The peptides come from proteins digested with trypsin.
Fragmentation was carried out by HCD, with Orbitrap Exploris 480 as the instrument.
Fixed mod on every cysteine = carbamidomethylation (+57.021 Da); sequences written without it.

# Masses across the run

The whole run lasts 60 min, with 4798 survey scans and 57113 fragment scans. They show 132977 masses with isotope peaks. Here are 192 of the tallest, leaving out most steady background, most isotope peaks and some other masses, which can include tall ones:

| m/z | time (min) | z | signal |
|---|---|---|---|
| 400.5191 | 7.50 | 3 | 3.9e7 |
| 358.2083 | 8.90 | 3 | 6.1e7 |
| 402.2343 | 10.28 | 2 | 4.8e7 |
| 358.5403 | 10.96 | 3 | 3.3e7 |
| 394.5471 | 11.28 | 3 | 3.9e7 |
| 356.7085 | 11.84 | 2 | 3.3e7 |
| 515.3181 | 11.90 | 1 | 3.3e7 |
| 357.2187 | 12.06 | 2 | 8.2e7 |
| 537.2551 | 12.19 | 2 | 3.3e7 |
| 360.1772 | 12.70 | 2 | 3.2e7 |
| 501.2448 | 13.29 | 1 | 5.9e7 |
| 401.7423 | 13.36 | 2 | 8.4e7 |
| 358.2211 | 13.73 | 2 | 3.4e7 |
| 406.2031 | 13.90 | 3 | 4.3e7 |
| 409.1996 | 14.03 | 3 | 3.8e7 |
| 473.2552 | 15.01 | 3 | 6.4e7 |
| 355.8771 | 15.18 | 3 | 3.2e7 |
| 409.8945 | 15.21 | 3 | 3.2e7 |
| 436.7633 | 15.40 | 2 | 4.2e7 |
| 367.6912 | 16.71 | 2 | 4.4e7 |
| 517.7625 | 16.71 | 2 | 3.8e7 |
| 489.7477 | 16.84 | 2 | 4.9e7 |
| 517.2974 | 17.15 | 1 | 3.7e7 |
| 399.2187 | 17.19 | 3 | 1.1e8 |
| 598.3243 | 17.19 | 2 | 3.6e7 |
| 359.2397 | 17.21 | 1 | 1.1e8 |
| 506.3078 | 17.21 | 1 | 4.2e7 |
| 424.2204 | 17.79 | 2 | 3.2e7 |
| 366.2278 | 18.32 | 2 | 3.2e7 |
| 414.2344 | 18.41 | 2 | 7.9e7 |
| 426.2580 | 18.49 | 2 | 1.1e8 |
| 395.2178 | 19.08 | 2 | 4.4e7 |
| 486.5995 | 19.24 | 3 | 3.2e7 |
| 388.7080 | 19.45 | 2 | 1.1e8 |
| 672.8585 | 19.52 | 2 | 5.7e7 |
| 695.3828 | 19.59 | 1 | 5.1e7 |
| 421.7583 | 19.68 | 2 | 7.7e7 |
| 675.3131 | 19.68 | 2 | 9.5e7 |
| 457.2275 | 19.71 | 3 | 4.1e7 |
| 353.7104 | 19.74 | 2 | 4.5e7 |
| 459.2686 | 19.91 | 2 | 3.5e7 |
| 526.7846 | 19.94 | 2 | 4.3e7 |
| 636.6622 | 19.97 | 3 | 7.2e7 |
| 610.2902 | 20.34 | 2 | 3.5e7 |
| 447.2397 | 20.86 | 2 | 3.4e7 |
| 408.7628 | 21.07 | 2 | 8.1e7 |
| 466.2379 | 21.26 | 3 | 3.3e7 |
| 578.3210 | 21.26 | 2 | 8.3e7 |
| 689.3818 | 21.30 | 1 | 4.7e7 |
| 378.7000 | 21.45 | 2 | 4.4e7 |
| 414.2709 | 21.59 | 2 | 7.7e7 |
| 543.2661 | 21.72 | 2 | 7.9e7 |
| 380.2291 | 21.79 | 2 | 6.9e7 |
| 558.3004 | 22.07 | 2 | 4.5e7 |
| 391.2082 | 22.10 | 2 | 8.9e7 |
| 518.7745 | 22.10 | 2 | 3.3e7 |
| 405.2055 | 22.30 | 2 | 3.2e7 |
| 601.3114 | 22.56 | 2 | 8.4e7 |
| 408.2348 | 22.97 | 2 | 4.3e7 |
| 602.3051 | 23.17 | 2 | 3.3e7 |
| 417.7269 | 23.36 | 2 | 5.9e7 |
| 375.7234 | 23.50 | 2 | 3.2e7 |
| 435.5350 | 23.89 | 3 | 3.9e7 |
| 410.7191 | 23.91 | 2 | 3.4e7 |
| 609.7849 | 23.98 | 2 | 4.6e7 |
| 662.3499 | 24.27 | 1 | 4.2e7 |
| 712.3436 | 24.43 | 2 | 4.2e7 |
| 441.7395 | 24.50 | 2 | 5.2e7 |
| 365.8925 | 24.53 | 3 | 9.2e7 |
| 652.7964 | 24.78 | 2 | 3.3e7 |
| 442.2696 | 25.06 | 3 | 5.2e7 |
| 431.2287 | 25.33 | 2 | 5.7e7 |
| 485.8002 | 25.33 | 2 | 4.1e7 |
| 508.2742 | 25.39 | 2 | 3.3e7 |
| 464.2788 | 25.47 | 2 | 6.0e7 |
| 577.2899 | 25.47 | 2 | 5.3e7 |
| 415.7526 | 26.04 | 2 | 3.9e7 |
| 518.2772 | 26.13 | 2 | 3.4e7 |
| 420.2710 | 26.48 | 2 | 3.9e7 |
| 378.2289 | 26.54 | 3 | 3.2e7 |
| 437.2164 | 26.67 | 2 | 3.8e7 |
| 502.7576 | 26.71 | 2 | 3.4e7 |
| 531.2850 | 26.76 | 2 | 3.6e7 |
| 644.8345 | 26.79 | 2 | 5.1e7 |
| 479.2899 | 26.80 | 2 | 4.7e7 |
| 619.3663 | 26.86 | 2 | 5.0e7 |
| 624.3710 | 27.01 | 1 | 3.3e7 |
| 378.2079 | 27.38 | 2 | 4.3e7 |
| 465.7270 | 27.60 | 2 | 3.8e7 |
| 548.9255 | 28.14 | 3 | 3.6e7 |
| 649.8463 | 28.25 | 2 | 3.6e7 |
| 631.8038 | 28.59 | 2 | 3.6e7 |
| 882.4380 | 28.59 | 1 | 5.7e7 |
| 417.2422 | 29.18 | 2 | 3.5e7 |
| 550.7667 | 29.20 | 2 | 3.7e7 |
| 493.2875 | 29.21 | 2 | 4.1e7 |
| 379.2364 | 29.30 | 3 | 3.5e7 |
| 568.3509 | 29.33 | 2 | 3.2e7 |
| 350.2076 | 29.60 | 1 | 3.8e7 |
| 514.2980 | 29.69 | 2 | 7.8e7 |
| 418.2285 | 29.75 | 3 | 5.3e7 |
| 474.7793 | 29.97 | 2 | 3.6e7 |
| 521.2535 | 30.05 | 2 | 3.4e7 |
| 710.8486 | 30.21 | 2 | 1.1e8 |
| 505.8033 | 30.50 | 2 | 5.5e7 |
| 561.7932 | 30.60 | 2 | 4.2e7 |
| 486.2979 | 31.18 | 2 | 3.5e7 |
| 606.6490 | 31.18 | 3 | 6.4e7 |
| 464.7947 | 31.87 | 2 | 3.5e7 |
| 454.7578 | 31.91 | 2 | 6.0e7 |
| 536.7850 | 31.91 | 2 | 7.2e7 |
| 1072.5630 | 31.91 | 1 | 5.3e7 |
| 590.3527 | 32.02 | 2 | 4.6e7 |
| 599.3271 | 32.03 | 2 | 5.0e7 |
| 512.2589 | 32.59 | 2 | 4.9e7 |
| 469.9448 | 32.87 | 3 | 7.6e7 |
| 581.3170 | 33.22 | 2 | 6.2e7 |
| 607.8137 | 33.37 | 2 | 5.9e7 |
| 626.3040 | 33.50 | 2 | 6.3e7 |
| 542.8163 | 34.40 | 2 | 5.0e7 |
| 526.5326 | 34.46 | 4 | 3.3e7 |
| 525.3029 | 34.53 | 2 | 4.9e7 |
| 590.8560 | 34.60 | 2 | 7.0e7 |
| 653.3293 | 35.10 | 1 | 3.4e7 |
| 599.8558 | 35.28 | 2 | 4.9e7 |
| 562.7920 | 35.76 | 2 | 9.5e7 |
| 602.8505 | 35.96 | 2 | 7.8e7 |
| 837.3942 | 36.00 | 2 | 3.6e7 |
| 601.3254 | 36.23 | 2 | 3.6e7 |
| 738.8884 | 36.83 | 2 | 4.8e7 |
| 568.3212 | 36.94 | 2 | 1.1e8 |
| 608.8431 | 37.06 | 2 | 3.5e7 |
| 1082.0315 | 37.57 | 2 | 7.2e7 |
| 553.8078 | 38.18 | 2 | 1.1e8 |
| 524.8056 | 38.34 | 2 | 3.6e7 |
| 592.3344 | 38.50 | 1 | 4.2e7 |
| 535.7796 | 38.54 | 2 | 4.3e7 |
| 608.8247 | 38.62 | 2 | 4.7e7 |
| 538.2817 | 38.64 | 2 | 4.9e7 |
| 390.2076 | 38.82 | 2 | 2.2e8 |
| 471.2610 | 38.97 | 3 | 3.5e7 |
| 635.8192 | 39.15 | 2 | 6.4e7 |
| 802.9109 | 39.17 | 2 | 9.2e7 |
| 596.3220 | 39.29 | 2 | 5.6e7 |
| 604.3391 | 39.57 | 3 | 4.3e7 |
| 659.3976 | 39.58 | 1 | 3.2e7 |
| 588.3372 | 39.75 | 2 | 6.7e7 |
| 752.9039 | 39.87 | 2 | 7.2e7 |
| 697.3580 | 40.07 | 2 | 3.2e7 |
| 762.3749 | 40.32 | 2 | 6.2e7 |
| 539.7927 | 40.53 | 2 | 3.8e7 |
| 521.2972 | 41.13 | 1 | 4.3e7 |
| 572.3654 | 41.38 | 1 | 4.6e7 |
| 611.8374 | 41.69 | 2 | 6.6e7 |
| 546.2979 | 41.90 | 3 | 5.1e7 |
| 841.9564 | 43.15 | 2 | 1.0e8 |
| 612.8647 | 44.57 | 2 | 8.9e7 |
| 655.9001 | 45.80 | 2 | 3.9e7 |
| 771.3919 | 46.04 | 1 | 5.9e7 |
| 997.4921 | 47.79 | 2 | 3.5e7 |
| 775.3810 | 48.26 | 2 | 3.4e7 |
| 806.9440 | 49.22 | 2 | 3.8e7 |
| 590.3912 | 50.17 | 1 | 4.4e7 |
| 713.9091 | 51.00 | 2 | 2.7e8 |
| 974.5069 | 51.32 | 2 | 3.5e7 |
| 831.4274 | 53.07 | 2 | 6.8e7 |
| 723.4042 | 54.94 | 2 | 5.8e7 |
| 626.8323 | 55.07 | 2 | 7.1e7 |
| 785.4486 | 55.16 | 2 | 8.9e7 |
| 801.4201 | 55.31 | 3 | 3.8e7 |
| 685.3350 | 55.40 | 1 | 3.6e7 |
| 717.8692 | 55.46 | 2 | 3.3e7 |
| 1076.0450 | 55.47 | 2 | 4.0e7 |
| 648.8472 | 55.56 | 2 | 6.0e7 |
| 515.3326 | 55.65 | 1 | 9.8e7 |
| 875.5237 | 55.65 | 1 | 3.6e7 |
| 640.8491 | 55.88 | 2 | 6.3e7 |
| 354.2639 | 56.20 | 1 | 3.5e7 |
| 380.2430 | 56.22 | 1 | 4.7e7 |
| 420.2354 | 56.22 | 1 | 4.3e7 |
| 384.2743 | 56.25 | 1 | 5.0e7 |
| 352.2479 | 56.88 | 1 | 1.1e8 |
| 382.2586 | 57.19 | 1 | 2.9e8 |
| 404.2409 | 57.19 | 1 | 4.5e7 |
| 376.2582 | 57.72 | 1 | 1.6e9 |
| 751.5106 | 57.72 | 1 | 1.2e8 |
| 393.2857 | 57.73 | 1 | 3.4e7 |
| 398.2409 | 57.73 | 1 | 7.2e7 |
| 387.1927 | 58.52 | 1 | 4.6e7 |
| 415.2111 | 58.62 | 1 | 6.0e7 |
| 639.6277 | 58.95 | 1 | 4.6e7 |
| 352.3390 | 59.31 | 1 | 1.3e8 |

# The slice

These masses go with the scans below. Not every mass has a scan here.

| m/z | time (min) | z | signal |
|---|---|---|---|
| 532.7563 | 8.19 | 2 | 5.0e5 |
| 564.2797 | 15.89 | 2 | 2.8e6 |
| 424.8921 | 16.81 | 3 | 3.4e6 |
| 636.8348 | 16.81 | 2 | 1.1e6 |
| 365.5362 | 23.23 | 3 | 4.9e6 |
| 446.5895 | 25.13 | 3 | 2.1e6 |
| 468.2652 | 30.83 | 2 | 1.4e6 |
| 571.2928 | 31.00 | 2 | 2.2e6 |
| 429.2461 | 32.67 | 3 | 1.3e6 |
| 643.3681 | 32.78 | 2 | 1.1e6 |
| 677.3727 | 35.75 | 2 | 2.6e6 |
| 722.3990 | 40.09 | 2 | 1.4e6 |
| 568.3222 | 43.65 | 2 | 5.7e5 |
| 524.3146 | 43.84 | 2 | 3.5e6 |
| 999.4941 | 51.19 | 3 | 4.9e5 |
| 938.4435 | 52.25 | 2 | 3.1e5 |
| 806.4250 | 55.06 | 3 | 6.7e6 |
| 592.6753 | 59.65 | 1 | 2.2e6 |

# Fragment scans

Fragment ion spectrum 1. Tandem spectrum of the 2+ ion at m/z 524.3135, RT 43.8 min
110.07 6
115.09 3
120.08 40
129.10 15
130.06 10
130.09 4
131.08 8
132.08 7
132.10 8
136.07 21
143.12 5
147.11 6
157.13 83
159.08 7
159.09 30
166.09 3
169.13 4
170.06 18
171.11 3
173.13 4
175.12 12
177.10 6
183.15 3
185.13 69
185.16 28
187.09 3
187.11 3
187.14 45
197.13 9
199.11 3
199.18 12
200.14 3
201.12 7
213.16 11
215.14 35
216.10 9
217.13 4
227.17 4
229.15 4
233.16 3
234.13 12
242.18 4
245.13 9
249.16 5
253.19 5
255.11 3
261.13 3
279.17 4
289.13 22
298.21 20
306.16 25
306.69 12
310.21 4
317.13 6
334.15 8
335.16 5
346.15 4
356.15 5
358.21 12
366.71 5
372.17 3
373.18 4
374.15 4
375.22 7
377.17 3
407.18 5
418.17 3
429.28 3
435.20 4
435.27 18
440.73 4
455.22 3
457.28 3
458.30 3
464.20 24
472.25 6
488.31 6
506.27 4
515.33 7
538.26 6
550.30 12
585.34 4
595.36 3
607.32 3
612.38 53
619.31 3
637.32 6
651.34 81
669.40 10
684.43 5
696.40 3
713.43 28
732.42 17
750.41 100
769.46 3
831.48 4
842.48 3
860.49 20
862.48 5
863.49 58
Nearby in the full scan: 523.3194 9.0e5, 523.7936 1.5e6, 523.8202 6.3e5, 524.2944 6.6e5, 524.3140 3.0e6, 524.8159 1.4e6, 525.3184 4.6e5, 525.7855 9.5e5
Sequences that fit:
1) ALIVTDRFL - 99%
Interpreted peaks: 750.41 y6, 157.13 a2, 651.34 y5, 185.13 b2, 863.49 y7, 120.08 immonium F, 185.16 int. IV-CO, 298.21 b3, 435.27 y3, 199.18 int. LI-CO, 550.30 y4, 213.16 int. IV, 132.10 y1, 201.12 int. VT, 472.25 int. VTDR, 173.13 int. VT-CO, 227.17 int. LI, 373.18 int. TDR, 279.17 y2

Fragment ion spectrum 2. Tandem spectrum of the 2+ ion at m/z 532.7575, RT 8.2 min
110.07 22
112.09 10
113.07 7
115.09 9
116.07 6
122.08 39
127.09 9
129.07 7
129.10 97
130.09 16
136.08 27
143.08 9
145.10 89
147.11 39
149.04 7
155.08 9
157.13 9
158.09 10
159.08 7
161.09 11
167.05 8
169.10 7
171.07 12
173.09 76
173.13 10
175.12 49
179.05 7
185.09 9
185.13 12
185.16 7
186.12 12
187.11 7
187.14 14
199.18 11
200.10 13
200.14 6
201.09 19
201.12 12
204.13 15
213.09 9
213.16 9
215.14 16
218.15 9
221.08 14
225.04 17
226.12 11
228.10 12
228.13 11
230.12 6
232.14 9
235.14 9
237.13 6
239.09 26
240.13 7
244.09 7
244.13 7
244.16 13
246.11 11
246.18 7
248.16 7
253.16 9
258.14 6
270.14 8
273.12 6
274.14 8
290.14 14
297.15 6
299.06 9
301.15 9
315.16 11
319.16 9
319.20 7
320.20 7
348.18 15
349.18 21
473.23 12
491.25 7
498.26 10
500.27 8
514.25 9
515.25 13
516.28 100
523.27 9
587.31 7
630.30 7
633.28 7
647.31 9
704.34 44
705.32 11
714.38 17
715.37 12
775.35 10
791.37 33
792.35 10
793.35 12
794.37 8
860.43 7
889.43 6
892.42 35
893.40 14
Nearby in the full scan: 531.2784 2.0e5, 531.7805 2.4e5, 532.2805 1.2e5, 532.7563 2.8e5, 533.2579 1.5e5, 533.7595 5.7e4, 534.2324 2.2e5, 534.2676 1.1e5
Sequences that fit:
1) TATSGMPAGSGK - 99%
Interpreted peaks: 516.28 y6, 129.10 y1-H2O, 145.10 a2, 173.09 b2, 704.34 y8, 147.11 y1, 892.42 y10, 791.37 y9, 130.09 y1-NH3, 204.13 y2, 348.18 y4, 186.12 y2-H2O, 473.23 y11-H2O²⁺, 226.12 int. PAG, 498.26 y6-H2O, 647.31 y7, 155.08 b2-H2O, 274.14 b3, 187.11 y2-NH3, 630.30 y7-NH3, 273.12 int. AGSG

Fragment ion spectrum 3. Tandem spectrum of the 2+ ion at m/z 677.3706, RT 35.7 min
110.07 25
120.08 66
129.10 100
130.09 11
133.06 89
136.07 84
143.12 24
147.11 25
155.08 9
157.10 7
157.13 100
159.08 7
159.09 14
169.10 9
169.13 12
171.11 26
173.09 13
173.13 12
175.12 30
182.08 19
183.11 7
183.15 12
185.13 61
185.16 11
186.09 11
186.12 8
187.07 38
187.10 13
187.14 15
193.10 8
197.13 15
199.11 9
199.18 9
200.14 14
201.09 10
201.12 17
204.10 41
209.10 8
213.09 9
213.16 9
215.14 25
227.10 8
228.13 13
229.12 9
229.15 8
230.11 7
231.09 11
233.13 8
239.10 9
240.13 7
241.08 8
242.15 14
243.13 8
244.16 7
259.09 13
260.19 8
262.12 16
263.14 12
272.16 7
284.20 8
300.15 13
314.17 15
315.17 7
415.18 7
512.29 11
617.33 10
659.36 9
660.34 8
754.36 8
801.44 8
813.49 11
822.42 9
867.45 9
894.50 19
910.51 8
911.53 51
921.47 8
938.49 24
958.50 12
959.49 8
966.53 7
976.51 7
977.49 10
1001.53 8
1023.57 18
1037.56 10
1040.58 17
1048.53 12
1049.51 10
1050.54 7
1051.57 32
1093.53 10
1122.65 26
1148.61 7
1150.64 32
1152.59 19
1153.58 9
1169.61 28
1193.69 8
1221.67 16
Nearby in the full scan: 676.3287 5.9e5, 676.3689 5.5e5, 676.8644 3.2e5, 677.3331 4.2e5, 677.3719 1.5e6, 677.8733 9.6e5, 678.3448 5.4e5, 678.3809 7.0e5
Sequences that fit:
1) AIEEPLREIVAN - 99%
Interpreted peaks: 157.13 a2, 133.06 y1, 185.13 b2, 911.53 y8, 204.10 y2, 187.07 y2-NH3, 1150.64 b10, 1051.57 b9, 1169.61 y10, 1122.65 a10, 938.49 b8, 894.50 y8-NH3, 1221.67 b11, 314.17 b3, 186.09 y2-H2O, 921.47 b8-NH3, 284.20 int. IVA

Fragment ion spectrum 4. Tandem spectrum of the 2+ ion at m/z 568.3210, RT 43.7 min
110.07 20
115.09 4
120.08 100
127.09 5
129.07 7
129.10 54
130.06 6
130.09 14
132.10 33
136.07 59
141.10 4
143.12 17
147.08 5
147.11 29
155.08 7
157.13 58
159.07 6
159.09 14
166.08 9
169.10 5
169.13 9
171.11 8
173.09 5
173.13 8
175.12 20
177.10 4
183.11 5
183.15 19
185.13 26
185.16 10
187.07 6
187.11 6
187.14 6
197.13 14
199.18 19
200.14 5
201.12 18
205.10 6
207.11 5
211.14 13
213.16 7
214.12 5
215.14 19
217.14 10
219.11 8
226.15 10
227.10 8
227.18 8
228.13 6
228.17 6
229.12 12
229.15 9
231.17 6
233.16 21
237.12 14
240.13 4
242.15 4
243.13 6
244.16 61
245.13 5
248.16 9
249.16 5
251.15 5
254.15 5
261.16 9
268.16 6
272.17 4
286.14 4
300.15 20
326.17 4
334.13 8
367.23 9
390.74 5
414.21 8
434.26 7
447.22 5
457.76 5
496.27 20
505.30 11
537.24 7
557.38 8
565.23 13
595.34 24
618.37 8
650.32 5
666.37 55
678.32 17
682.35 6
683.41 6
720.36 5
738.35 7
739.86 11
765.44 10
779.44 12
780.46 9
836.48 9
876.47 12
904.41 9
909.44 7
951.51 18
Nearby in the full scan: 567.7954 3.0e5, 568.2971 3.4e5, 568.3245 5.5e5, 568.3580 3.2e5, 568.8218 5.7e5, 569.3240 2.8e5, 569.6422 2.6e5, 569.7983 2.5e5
Sequences that fit: no confident match

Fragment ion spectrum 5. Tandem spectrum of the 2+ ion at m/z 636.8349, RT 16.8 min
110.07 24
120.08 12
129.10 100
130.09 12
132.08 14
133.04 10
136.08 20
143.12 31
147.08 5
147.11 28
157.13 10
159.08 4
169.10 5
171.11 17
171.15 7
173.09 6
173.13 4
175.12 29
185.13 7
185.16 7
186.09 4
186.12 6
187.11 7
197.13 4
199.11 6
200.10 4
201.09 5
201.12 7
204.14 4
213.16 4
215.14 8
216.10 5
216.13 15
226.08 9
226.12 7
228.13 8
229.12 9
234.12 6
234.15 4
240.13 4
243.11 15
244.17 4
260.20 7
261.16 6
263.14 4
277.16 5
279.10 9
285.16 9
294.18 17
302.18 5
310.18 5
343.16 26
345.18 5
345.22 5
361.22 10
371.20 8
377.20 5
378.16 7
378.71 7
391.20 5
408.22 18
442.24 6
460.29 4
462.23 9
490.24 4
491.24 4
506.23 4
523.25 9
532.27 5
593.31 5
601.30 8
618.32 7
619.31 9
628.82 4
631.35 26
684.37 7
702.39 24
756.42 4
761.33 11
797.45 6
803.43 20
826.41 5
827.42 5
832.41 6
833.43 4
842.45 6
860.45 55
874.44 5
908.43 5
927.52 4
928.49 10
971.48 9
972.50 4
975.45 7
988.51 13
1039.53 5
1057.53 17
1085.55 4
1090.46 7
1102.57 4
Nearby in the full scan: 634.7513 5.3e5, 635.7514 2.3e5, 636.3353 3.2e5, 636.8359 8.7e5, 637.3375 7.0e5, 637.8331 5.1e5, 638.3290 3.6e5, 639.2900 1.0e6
Sequences that fit:
1) GLNQGTAGNVSVR - 99%
Interpreted peaks: 860.45 y9, 143.12 a2, 175.12 y1, 631.35 y6, 702.39 y7, 803.43 y8, 171.11 b2, 243.11 int. AGN, 988.51 y10, 361.22 y3, 971.48 y10-NH3, 285.16 b3, 842.45 y9-H2O, 460.29 y4

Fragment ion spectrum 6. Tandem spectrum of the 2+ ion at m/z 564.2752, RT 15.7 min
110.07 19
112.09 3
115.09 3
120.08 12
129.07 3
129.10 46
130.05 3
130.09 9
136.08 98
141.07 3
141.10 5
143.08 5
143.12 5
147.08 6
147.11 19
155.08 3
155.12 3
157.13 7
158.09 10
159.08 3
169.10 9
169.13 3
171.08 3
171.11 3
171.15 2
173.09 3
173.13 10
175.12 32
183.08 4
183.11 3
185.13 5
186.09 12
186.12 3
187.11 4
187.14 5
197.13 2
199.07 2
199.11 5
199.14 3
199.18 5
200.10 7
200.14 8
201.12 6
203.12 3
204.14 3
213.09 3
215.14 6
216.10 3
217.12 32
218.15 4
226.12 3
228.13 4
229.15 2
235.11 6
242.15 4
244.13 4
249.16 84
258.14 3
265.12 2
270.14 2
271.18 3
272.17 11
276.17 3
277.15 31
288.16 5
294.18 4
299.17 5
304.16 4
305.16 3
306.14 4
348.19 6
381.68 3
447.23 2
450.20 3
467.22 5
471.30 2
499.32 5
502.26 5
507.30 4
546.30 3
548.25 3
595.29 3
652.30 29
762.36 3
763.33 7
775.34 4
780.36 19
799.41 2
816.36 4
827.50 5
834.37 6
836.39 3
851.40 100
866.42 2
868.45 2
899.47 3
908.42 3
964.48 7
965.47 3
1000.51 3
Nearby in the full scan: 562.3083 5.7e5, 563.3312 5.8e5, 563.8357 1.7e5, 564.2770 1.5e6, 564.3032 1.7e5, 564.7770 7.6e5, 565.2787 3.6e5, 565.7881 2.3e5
Sequences that fit:
1) YIAQGQYER - 99%
Interpreted peaks: 851.40 y7, 136.08 immonium Y, 249.16 a2, 175.12 y1, 277.15 b2, 652.30 y5, 780.36 y6, 186.09 int. QG, 158.09 y1-NH3, 200.10 int. AQ, 964.48 y8, 763.33 y6-NH3, 157.13 int. IA-CO, 348.19 b3, 834.37 y7-NH3, 467.22 y3, 185.13 int. IA, 304.16 y2, 381.68 y6-H2O²⁺, 762.36 y6-H2O, 112.09 immonium R-NH3, 595.29 y4

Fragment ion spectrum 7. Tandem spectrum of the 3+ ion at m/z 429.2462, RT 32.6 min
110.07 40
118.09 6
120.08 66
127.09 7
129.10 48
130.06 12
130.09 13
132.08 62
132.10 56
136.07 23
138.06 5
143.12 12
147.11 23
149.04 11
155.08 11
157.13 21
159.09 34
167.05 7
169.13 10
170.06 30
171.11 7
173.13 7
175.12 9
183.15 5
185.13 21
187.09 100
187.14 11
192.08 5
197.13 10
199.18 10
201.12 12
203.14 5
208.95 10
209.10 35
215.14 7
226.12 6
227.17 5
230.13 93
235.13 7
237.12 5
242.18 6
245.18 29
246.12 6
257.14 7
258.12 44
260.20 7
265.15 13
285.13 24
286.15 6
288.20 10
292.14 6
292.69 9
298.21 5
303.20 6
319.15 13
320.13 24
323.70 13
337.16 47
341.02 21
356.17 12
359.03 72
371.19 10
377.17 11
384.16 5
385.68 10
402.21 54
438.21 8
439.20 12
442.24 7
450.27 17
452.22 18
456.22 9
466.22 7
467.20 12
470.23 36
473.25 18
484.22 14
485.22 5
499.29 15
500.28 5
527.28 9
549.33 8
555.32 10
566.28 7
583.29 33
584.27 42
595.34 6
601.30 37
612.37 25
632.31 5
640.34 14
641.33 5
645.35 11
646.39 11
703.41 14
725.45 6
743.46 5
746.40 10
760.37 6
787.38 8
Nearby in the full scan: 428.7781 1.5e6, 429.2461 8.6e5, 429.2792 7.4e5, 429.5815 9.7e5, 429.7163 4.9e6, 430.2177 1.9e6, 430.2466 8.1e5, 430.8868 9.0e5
Sequences that fit:
1) REPSLGPVFGVK - 90%
Interpreted peaks: 120.08 immonium F, 129.10 y1-H2O, 470.23 b4, 147.11 y1, 452.22 b4-H2O, 450.27 y4, 640.34 b6, 703.41 y7, 130.09 y1-NH3, 323.70 y6²⁺, 646.39 y6, 549.33 y5, 442.24 a4, 303.20 y3, 286.15 b2

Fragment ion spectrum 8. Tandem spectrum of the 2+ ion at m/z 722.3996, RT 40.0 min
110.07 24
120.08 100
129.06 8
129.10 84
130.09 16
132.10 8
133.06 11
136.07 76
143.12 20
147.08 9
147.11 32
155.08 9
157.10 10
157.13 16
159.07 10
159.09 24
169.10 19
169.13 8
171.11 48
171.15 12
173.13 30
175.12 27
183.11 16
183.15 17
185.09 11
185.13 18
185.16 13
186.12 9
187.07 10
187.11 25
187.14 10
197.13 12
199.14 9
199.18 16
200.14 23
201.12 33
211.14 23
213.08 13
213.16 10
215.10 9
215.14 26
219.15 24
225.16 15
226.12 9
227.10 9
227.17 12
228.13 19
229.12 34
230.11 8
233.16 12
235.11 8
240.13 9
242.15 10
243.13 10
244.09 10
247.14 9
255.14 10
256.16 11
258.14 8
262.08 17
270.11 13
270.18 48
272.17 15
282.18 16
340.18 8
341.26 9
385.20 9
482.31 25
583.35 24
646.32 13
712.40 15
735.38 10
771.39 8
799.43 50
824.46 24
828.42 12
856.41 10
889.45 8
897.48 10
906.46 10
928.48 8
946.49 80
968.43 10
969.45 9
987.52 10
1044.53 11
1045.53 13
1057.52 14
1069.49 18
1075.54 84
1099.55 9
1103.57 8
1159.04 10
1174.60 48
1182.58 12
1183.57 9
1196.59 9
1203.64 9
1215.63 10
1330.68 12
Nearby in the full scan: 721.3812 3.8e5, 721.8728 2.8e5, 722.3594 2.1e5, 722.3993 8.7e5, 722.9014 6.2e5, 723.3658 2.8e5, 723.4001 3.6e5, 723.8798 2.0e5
Sequences that fit:
1) IGVVEFSETPLPR - 99%
Interpreted peaks: 120.08 immonium F, 1075.54 y9, 946.49 y8, 799.43 y7, 1174.60 y10, 171.11 b2, 270.18 b3, 175.12 y1, 482.31 y4, 583.35 y5, 143.12 a2, 712.40 y6, 272.17 y2, 1057.52 y9-H2O, 1330.68 y12, 256.16 int. GVV, 255.14 y2-NH3, 928.48 y8-H2O

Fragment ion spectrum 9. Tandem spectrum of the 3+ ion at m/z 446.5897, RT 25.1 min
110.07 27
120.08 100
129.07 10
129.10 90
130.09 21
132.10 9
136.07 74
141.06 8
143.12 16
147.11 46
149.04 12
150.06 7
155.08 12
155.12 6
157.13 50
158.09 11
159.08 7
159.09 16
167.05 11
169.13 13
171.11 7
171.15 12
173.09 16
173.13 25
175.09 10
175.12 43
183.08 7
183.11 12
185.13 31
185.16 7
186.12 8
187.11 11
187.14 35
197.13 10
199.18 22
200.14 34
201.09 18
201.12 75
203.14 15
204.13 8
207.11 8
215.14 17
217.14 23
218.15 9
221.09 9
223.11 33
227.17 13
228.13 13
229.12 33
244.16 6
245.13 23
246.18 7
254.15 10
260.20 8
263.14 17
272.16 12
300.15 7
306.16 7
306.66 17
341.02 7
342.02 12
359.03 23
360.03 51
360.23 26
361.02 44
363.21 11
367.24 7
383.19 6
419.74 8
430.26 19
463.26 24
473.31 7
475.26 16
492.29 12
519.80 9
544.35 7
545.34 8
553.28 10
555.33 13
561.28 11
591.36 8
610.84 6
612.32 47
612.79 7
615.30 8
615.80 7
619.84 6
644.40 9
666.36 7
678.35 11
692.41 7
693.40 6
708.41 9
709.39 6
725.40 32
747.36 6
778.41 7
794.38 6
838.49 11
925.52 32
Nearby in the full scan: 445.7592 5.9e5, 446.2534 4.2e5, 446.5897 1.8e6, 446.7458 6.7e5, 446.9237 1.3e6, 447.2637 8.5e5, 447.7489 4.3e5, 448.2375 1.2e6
Sequences that fit:
1) VEALSLIHDGKR - 99%
Interpreted peaks: 201.12 a2, 612.32 y5, 175.12 y1, 229.12 b2, 725.40 y6, 925.52 y8, 110.07 immonium H, 360.23 y3, 463.26 y8²⁺, 306.66 y5²⁺, 475.26 y4, 555.33 y10²⁺, 158.09 y1-NH3, 838.49 y7, 363.21 y6²⁺, 519.80 y9²⁺, 419.74 y7²⁺, 300.15 b3, 610.84 y11-H2O²⁺, 619.84 y11²⁺

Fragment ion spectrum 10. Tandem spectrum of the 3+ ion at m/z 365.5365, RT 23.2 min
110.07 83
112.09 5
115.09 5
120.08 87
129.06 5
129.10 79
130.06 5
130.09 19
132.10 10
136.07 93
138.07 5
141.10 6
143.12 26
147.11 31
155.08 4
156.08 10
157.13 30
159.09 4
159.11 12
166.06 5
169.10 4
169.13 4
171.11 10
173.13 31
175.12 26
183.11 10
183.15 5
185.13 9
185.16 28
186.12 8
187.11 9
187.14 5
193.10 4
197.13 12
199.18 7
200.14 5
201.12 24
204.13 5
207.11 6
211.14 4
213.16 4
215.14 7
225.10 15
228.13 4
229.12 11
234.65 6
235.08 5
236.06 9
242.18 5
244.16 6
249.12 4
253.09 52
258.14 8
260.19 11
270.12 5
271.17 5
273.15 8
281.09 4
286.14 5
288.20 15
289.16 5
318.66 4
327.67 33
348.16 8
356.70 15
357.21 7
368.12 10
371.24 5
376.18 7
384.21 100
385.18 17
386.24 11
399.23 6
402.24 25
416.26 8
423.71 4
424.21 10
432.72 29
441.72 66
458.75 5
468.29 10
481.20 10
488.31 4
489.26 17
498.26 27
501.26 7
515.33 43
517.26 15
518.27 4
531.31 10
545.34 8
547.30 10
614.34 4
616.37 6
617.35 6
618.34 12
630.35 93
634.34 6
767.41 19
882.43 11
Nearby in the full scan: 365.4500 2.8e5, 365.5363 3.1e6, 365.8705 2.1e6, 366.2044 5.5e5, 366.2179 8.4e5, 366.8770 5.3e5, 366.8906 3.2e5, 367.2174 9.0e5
Sequences that fit:
1) VLDHDINRL - 99%
Interpreted peaks: 384.21 y6²⁺, 630.35 y5, 110.07 immonium H, 441.72 y7²⁺, 515.33 y4, 432.72 y7-H2O²⁺, 185.16 a2, 498.26 y8²⁺, 402.24 y3, 767.41 y6, 489.26 y8-H2O²⁺, 288.20 y2, 882.43 y7, 368.12 int. DHD, 481.20 int. LDHD, 132.10 y1, 112.09 immonium R-NH3, 271.17 y2-NH3, 213.16 b2

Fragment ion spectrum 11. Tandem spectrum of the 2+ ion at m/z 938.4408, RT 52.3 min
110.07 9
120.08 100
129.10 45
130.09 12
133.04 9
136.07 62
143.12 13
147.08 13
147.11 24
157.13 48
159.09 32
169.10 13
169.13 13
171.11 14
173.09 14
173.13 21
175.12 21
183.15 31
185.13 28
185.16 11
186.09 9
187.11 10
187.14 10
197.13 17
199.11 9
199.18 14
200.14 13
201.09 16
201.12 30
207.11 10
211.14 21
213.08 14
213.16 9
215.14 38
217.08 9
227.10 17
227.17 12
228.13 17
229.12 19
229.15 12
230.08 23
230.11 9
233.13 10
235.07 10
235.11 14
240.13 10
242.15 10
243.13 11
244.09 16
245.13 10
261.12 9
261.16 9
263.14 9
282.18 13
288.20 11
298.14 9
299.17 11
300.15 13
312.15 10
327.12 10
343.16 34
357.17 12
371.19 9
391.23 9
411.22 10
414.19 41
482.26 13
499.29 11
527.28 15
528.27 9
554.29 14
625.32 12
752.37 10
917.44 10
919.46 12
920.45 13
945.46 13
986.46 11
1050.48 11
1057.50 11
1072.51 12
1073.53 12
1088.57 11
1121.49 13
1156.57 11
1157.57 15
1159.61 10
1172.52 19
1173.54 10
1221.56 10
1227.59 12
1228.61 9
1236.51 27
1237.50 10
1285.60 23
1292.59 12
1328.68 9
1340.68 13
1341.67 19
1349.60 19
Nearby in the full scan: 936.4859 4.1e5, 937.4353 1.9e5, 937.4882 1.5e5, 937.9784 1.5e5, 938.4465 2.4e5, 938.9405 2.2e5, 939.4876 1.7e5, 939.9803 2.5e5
Sequences that fit:
1) AINDLLDADYM[+15.9949]AYMLK - 99%
Interpreted peaks: 136.07 immonium Y, 157.13 a2, 129.10 y1-H2O, 414.19 b4, 185.13 b2, 1236.51 y10, 147.11 y1, 1285.60 y11-CH4SO, 1349.60 y11, 1172.52 y10-CH4SO, 527.28 b5, 554.29 y4, 1121.49 y9, 625.32 y5, 130.09 y1-NH3, 986.46 y8-CH4SO, 299.17 b3, 1057.50 y9-CH4SO, 391.23 y3

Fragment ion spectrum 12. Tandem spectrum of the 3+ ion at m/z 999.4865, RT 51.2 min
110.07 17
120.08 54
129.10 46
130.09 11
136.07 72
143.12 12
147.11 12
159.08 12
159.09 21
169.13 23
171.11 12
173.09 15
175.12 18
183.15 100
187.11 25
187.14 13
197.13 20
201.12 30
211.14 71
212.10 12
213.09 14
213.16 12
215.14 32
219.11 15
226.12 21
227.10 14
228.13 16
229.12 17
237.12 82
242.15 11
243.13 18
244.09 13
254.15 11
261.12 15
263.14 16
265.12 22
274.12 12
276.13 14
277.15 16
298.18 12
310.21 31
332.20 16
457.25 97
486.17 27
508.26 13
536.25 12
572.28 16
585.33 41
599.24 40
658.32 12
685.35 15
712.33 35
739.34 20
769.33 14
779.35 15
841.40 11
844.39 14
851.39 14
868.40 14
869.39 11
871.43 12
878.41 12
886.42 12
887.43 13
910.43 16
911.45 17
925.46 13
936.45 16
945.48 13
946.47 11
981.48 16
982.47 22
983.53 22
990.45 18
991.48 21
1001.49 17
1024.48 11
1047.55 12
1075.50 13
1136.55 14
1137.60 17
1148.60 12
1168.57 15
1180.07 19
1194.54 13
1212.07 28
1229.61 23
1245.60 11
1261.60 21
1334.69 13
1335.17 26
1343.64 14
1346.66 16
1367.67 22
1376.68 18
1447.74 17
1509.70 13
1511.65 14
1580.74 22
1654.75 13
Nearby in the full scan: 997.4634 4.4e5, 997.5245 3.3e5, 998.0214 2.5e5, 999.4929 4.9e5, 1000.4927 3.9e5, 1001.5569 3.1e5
Sequences that fit:
1) TYPIVSGIM[+15.9949]TTVHAYTGDQM[+15.9949]ILDGPQR - 99%
Interpreted peaks: 457.25 y4, 237.12 a2, 136.07 immonium Y, 310.21 int. PIV, 1212.07 y22²⁺, 265.12 b2, 1580.74 y14, 1261.60 y23²⁺, 1180.07 y22-CH4SO²⁺, 175.12 y1, 110.07 immonium H, 1001.49 y18-NH3²⁺, 911.45 y25³⁺, 572.28 y5, 1346.66 y12, 1168.57 y21²⁺, 685.35 y6, 1136.55 y21-CH4SO²⁺, 945.48 y8, 1509.70 y13, 1245.60 y11

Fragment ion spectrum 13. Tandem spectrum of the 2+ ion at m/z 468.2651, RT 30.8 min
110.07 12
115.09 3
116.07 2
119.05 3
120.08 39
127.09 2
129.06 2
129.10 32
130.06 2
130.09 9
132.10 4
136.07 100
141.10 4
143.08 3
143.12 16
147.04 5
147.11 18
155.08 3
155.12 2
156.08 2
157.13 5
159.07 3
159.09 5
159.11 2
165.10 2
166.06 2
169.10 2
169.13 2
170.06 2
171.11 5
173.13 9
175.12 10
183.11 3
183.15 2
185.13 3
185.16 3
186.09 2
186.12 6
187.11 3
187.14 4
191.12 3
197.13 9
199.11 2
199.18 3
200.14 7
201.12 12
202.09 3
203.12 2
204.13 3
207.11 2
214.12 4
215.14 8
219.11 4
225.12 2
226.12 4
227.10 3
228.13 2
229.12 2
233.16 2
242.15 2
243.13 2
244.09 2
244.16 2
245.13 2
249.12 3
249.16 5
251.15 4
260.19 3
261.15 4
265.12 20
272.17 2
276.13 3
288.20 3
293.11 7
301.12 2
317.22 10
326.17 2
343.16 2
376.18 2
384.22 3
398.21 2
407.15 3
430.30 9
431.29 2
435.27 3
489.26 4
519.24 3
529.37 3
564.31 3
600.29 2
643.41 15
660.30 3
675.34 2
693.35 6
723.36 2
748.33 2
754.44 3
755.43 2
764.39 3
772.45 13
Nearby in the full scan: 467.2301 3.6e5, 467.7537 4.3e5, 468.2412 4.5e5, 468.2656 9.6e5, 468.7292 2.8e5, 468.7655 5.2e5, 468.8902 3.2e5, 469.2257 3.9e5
Sequences that fit:
1) EYNVLGIK - 55%
2) YENVLGIK - 35%
The order of two neighbouring residues is in doubt.
Interpreted peaks (first sequence): 136.07 immonium Y, 129.10 y1-H2O, 265.12 a2, 147.11 y1, 643.41 y6, 317.22 y3, 130.09 y1-NH3, 430.30 y4, 293.11 b2, 384.22 int. NVLG, 260.19 y2, 529.37 y5, 407.15 b3

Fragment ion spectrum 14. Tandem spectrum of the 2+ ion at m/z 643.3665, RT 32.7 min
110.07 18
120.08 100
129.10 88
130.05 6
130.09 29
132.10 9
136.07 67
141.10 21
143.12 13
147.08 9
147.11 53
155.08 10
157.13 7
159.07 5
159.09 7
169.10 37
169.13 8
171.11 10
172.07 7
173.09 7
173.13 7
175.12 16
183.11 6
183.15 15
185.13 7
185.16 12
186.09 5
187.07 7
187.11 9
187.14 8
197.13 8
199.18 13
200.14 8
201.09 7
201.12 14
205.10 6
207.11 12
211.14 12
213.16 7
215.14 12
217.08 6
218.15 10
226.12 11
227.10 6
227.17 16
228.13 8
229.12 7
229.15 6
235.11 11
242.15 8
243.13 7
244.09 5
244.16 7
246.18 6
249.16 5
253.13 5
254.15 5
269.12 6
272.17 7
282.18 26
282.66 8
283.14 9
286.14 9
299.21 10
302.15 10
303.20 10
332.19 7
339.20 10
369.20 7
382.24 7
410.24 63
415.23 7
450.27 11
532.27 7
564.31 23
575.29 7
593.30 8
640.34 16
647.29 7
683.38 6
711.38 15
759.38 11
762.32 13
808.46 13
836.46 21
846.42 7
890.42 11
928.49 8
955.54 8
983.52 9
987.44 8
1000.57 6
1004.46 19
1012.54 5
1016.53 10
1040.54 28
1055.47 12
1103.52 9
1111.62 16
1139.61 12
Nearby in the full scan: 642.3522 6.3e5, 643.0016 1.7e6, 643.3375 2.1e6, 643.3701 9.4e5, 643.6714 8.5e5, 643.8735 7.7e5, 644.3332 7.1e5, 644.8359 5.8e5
The same neutral mass as scan 7, at another charge and at about the same time. Shared peaks include that scan's b6, y1, y3 and y4.
Sequences that fit:
1) REPSLGPVFGVK - 99%
Interpreted peaks: 120.08 immonium F, 129.10 y1-H2O, 147.11 y1, 130.09 y1-NH3, 1040.54 b10, 836.46 b8, 640.34 b6, 1111.62 y11-H2O, 808.46 a8, 1139.61 b11, 450.27 y4, 303.20 y3, 983.52 b9, 955.54 a9, 369.20 b7²⁺, 1000.57 y10, 269.12 b2-NH3, 229.15 y2-NH3, 246.18 y2, 254.15 int. GPV

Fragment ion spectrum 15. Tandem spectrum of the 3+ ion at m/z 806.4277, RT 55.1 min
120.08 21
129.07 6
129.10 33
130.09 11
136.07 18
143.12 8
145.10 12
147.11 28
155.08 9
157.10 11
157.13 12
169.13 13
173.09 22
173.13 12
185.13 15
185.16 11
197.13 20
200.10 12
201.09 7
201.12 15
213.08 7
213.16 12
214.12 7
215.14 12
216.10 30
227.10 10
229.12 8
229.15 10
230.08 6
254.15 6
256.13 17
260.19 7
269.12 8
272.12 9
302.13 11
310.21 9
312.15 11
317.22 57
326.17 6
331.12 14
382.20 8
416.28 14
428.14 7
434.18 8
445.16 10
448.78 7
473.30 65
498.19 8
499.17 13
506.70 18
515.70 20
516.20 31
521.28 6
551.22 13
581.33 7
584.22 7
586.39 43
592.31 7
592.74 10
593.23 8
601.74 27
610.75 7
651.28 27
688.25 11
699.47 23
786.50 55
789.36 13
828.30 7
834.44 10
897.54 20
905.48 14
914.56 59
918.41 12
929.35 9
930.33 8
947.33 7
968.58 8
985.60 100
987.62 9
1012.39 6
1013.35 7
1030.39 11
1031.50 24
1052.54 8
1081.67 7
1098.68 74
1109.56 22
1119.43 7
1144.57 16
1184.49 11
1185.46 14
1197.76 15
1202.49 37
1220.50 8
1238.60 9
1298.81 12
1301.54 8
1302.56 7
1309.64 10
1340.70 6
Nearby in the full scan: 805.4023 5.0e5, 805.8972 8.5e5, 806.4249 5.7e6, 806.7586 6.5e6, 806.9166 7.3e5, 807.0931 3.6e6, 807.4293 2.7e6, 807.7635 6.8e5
Sequences that fit:
1) TNDNAGDGTTTATVLAQSIIGVGLK - 90%
Interpreted peaks: 985.60 y10, 1098.68 y11, 473.30 y5, 914.56 y9, 317.22 y3, 786.50 y8, 586.39 y6, 1202.49 b13-H2O, 129.10 y1-H2O, 516.20 b5, 216.10 b2, 147.11 y1, 699.47 y7, 173.09 int. TA, 897.54 y9-NH3, 185.13 int. LA, 1197.76 y12, 201.12 int. TV, 331.12 b3, 416.28 y4, 499.17 b5-NH3, 145.10 int. TA-CO, 157.13 int. LA-CO, 200.10 int. AQ, 1298.81 y13, 213.16 int. VL, 173.13 int. TV-CO, 185.16 int. VL-CO, 157.10 int. GV, 130.09 y1-NH3, 1030.39 b11-H2O, 688.25 b7, 445.16 b4, 155.08 int. TA-H2O, 929.35 b10-H2O, 498.19 b5-H2O, 930.33 b10-NH3, 1220.50 b13, 448.78 y9-H2O²⁺, 428.14 b4-NH3, 214.12 int. GVG, 260.19 y2, 828.30 b9-H2O, 230.08 int. ND, 129.07 int. AG

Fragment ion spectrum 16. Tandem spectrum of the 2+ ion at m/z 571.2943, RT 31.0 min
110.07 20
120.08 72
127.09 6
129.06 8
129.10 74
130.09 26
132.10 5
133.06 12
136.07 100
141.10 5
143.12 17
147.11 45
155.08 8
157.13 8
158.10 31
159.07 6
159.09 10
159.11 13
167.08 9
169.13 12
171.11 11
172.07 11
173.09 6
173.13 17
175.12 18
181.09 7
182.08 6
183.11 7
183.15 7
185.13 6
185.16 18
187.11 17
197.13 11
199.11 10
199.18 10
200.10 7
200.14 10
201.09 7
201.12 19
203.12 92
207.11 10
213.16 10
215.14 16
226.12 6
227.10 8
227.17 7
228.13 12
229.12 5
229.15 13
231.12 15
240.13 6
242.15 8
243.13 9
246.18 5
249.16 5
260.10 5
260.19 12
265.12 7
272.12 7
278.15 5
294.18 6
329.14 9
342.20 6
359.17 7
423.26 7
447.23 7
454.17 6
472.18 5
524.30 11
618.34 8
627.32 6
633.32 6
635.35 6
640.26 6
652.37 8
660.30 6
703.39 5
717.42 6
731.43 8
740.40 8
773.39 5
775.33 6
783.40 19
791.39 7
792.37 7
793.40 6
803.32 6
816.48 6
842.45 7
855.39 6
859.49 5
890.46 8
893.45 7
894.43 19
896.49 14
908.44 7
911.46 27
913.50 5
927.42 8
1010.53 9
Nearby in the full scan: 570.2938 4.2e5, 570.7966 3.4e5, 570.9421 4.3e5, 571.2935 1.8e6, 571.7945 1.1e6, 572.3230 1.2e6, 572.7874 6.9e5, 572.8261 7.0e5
Sequences that fit:
1) MVQMQTYLK - 99%
Interpreted peaks: 136.07 immonium Y, 203.12 a2, 129.10 y1-H2O, 147.11 y1, 911.46 y7, 130.09 y1-NH3, 894.43 y7-NH3, 783.40 y6, 231.12 b2, 260.19 y2, 524.30 y4, 1010.53 y8, 652.37 y5, 423.26 y3, 447.23 y7-H2O²⁺, 893.45 y7-H2O, 359.17 b3

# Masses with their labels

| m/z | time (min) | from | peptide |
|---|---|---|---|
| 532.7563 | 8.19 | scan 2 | TATSGMPAGSGK |
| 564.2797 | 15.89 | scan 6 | YIAQGQYER |
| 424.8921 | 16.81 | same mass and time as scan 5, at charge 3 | GLNQGTAGNVSVR |
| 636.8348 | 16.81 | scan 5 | GLNQGTAGNVSVR |
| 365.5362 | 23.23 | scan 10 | VLDHDINRL |
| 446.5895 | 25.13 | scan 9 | VEALSLIHDGKR |
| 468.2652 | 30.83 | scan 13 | EYNVLGIK (uncertain) |
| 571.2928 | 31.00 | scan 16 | MVQMQTYLK |
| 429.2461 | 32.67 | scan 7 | REPSLGPVFGVK |
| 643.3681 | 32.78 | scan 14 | REPSLGPVFGVK |
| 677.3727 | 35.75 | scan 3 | AIEEPLREIVAN |
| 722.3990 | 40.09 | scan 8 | IGVVEFSETPLPR |
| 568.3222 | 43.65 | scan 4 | unknown |
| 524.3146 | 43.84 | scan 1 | ALIVTDRFL |
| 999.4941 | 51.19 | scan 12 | TYPIVSGIM[+15.9949]TTVHAYTGDQM[+15.9949]ILDGPQR |
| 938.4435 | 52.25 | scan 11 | AINDLLDADYM[+15.9949]AYMLK |
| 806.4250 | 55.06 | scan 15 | TNDNAGDGTTTATVLAQSIIGVGLK |
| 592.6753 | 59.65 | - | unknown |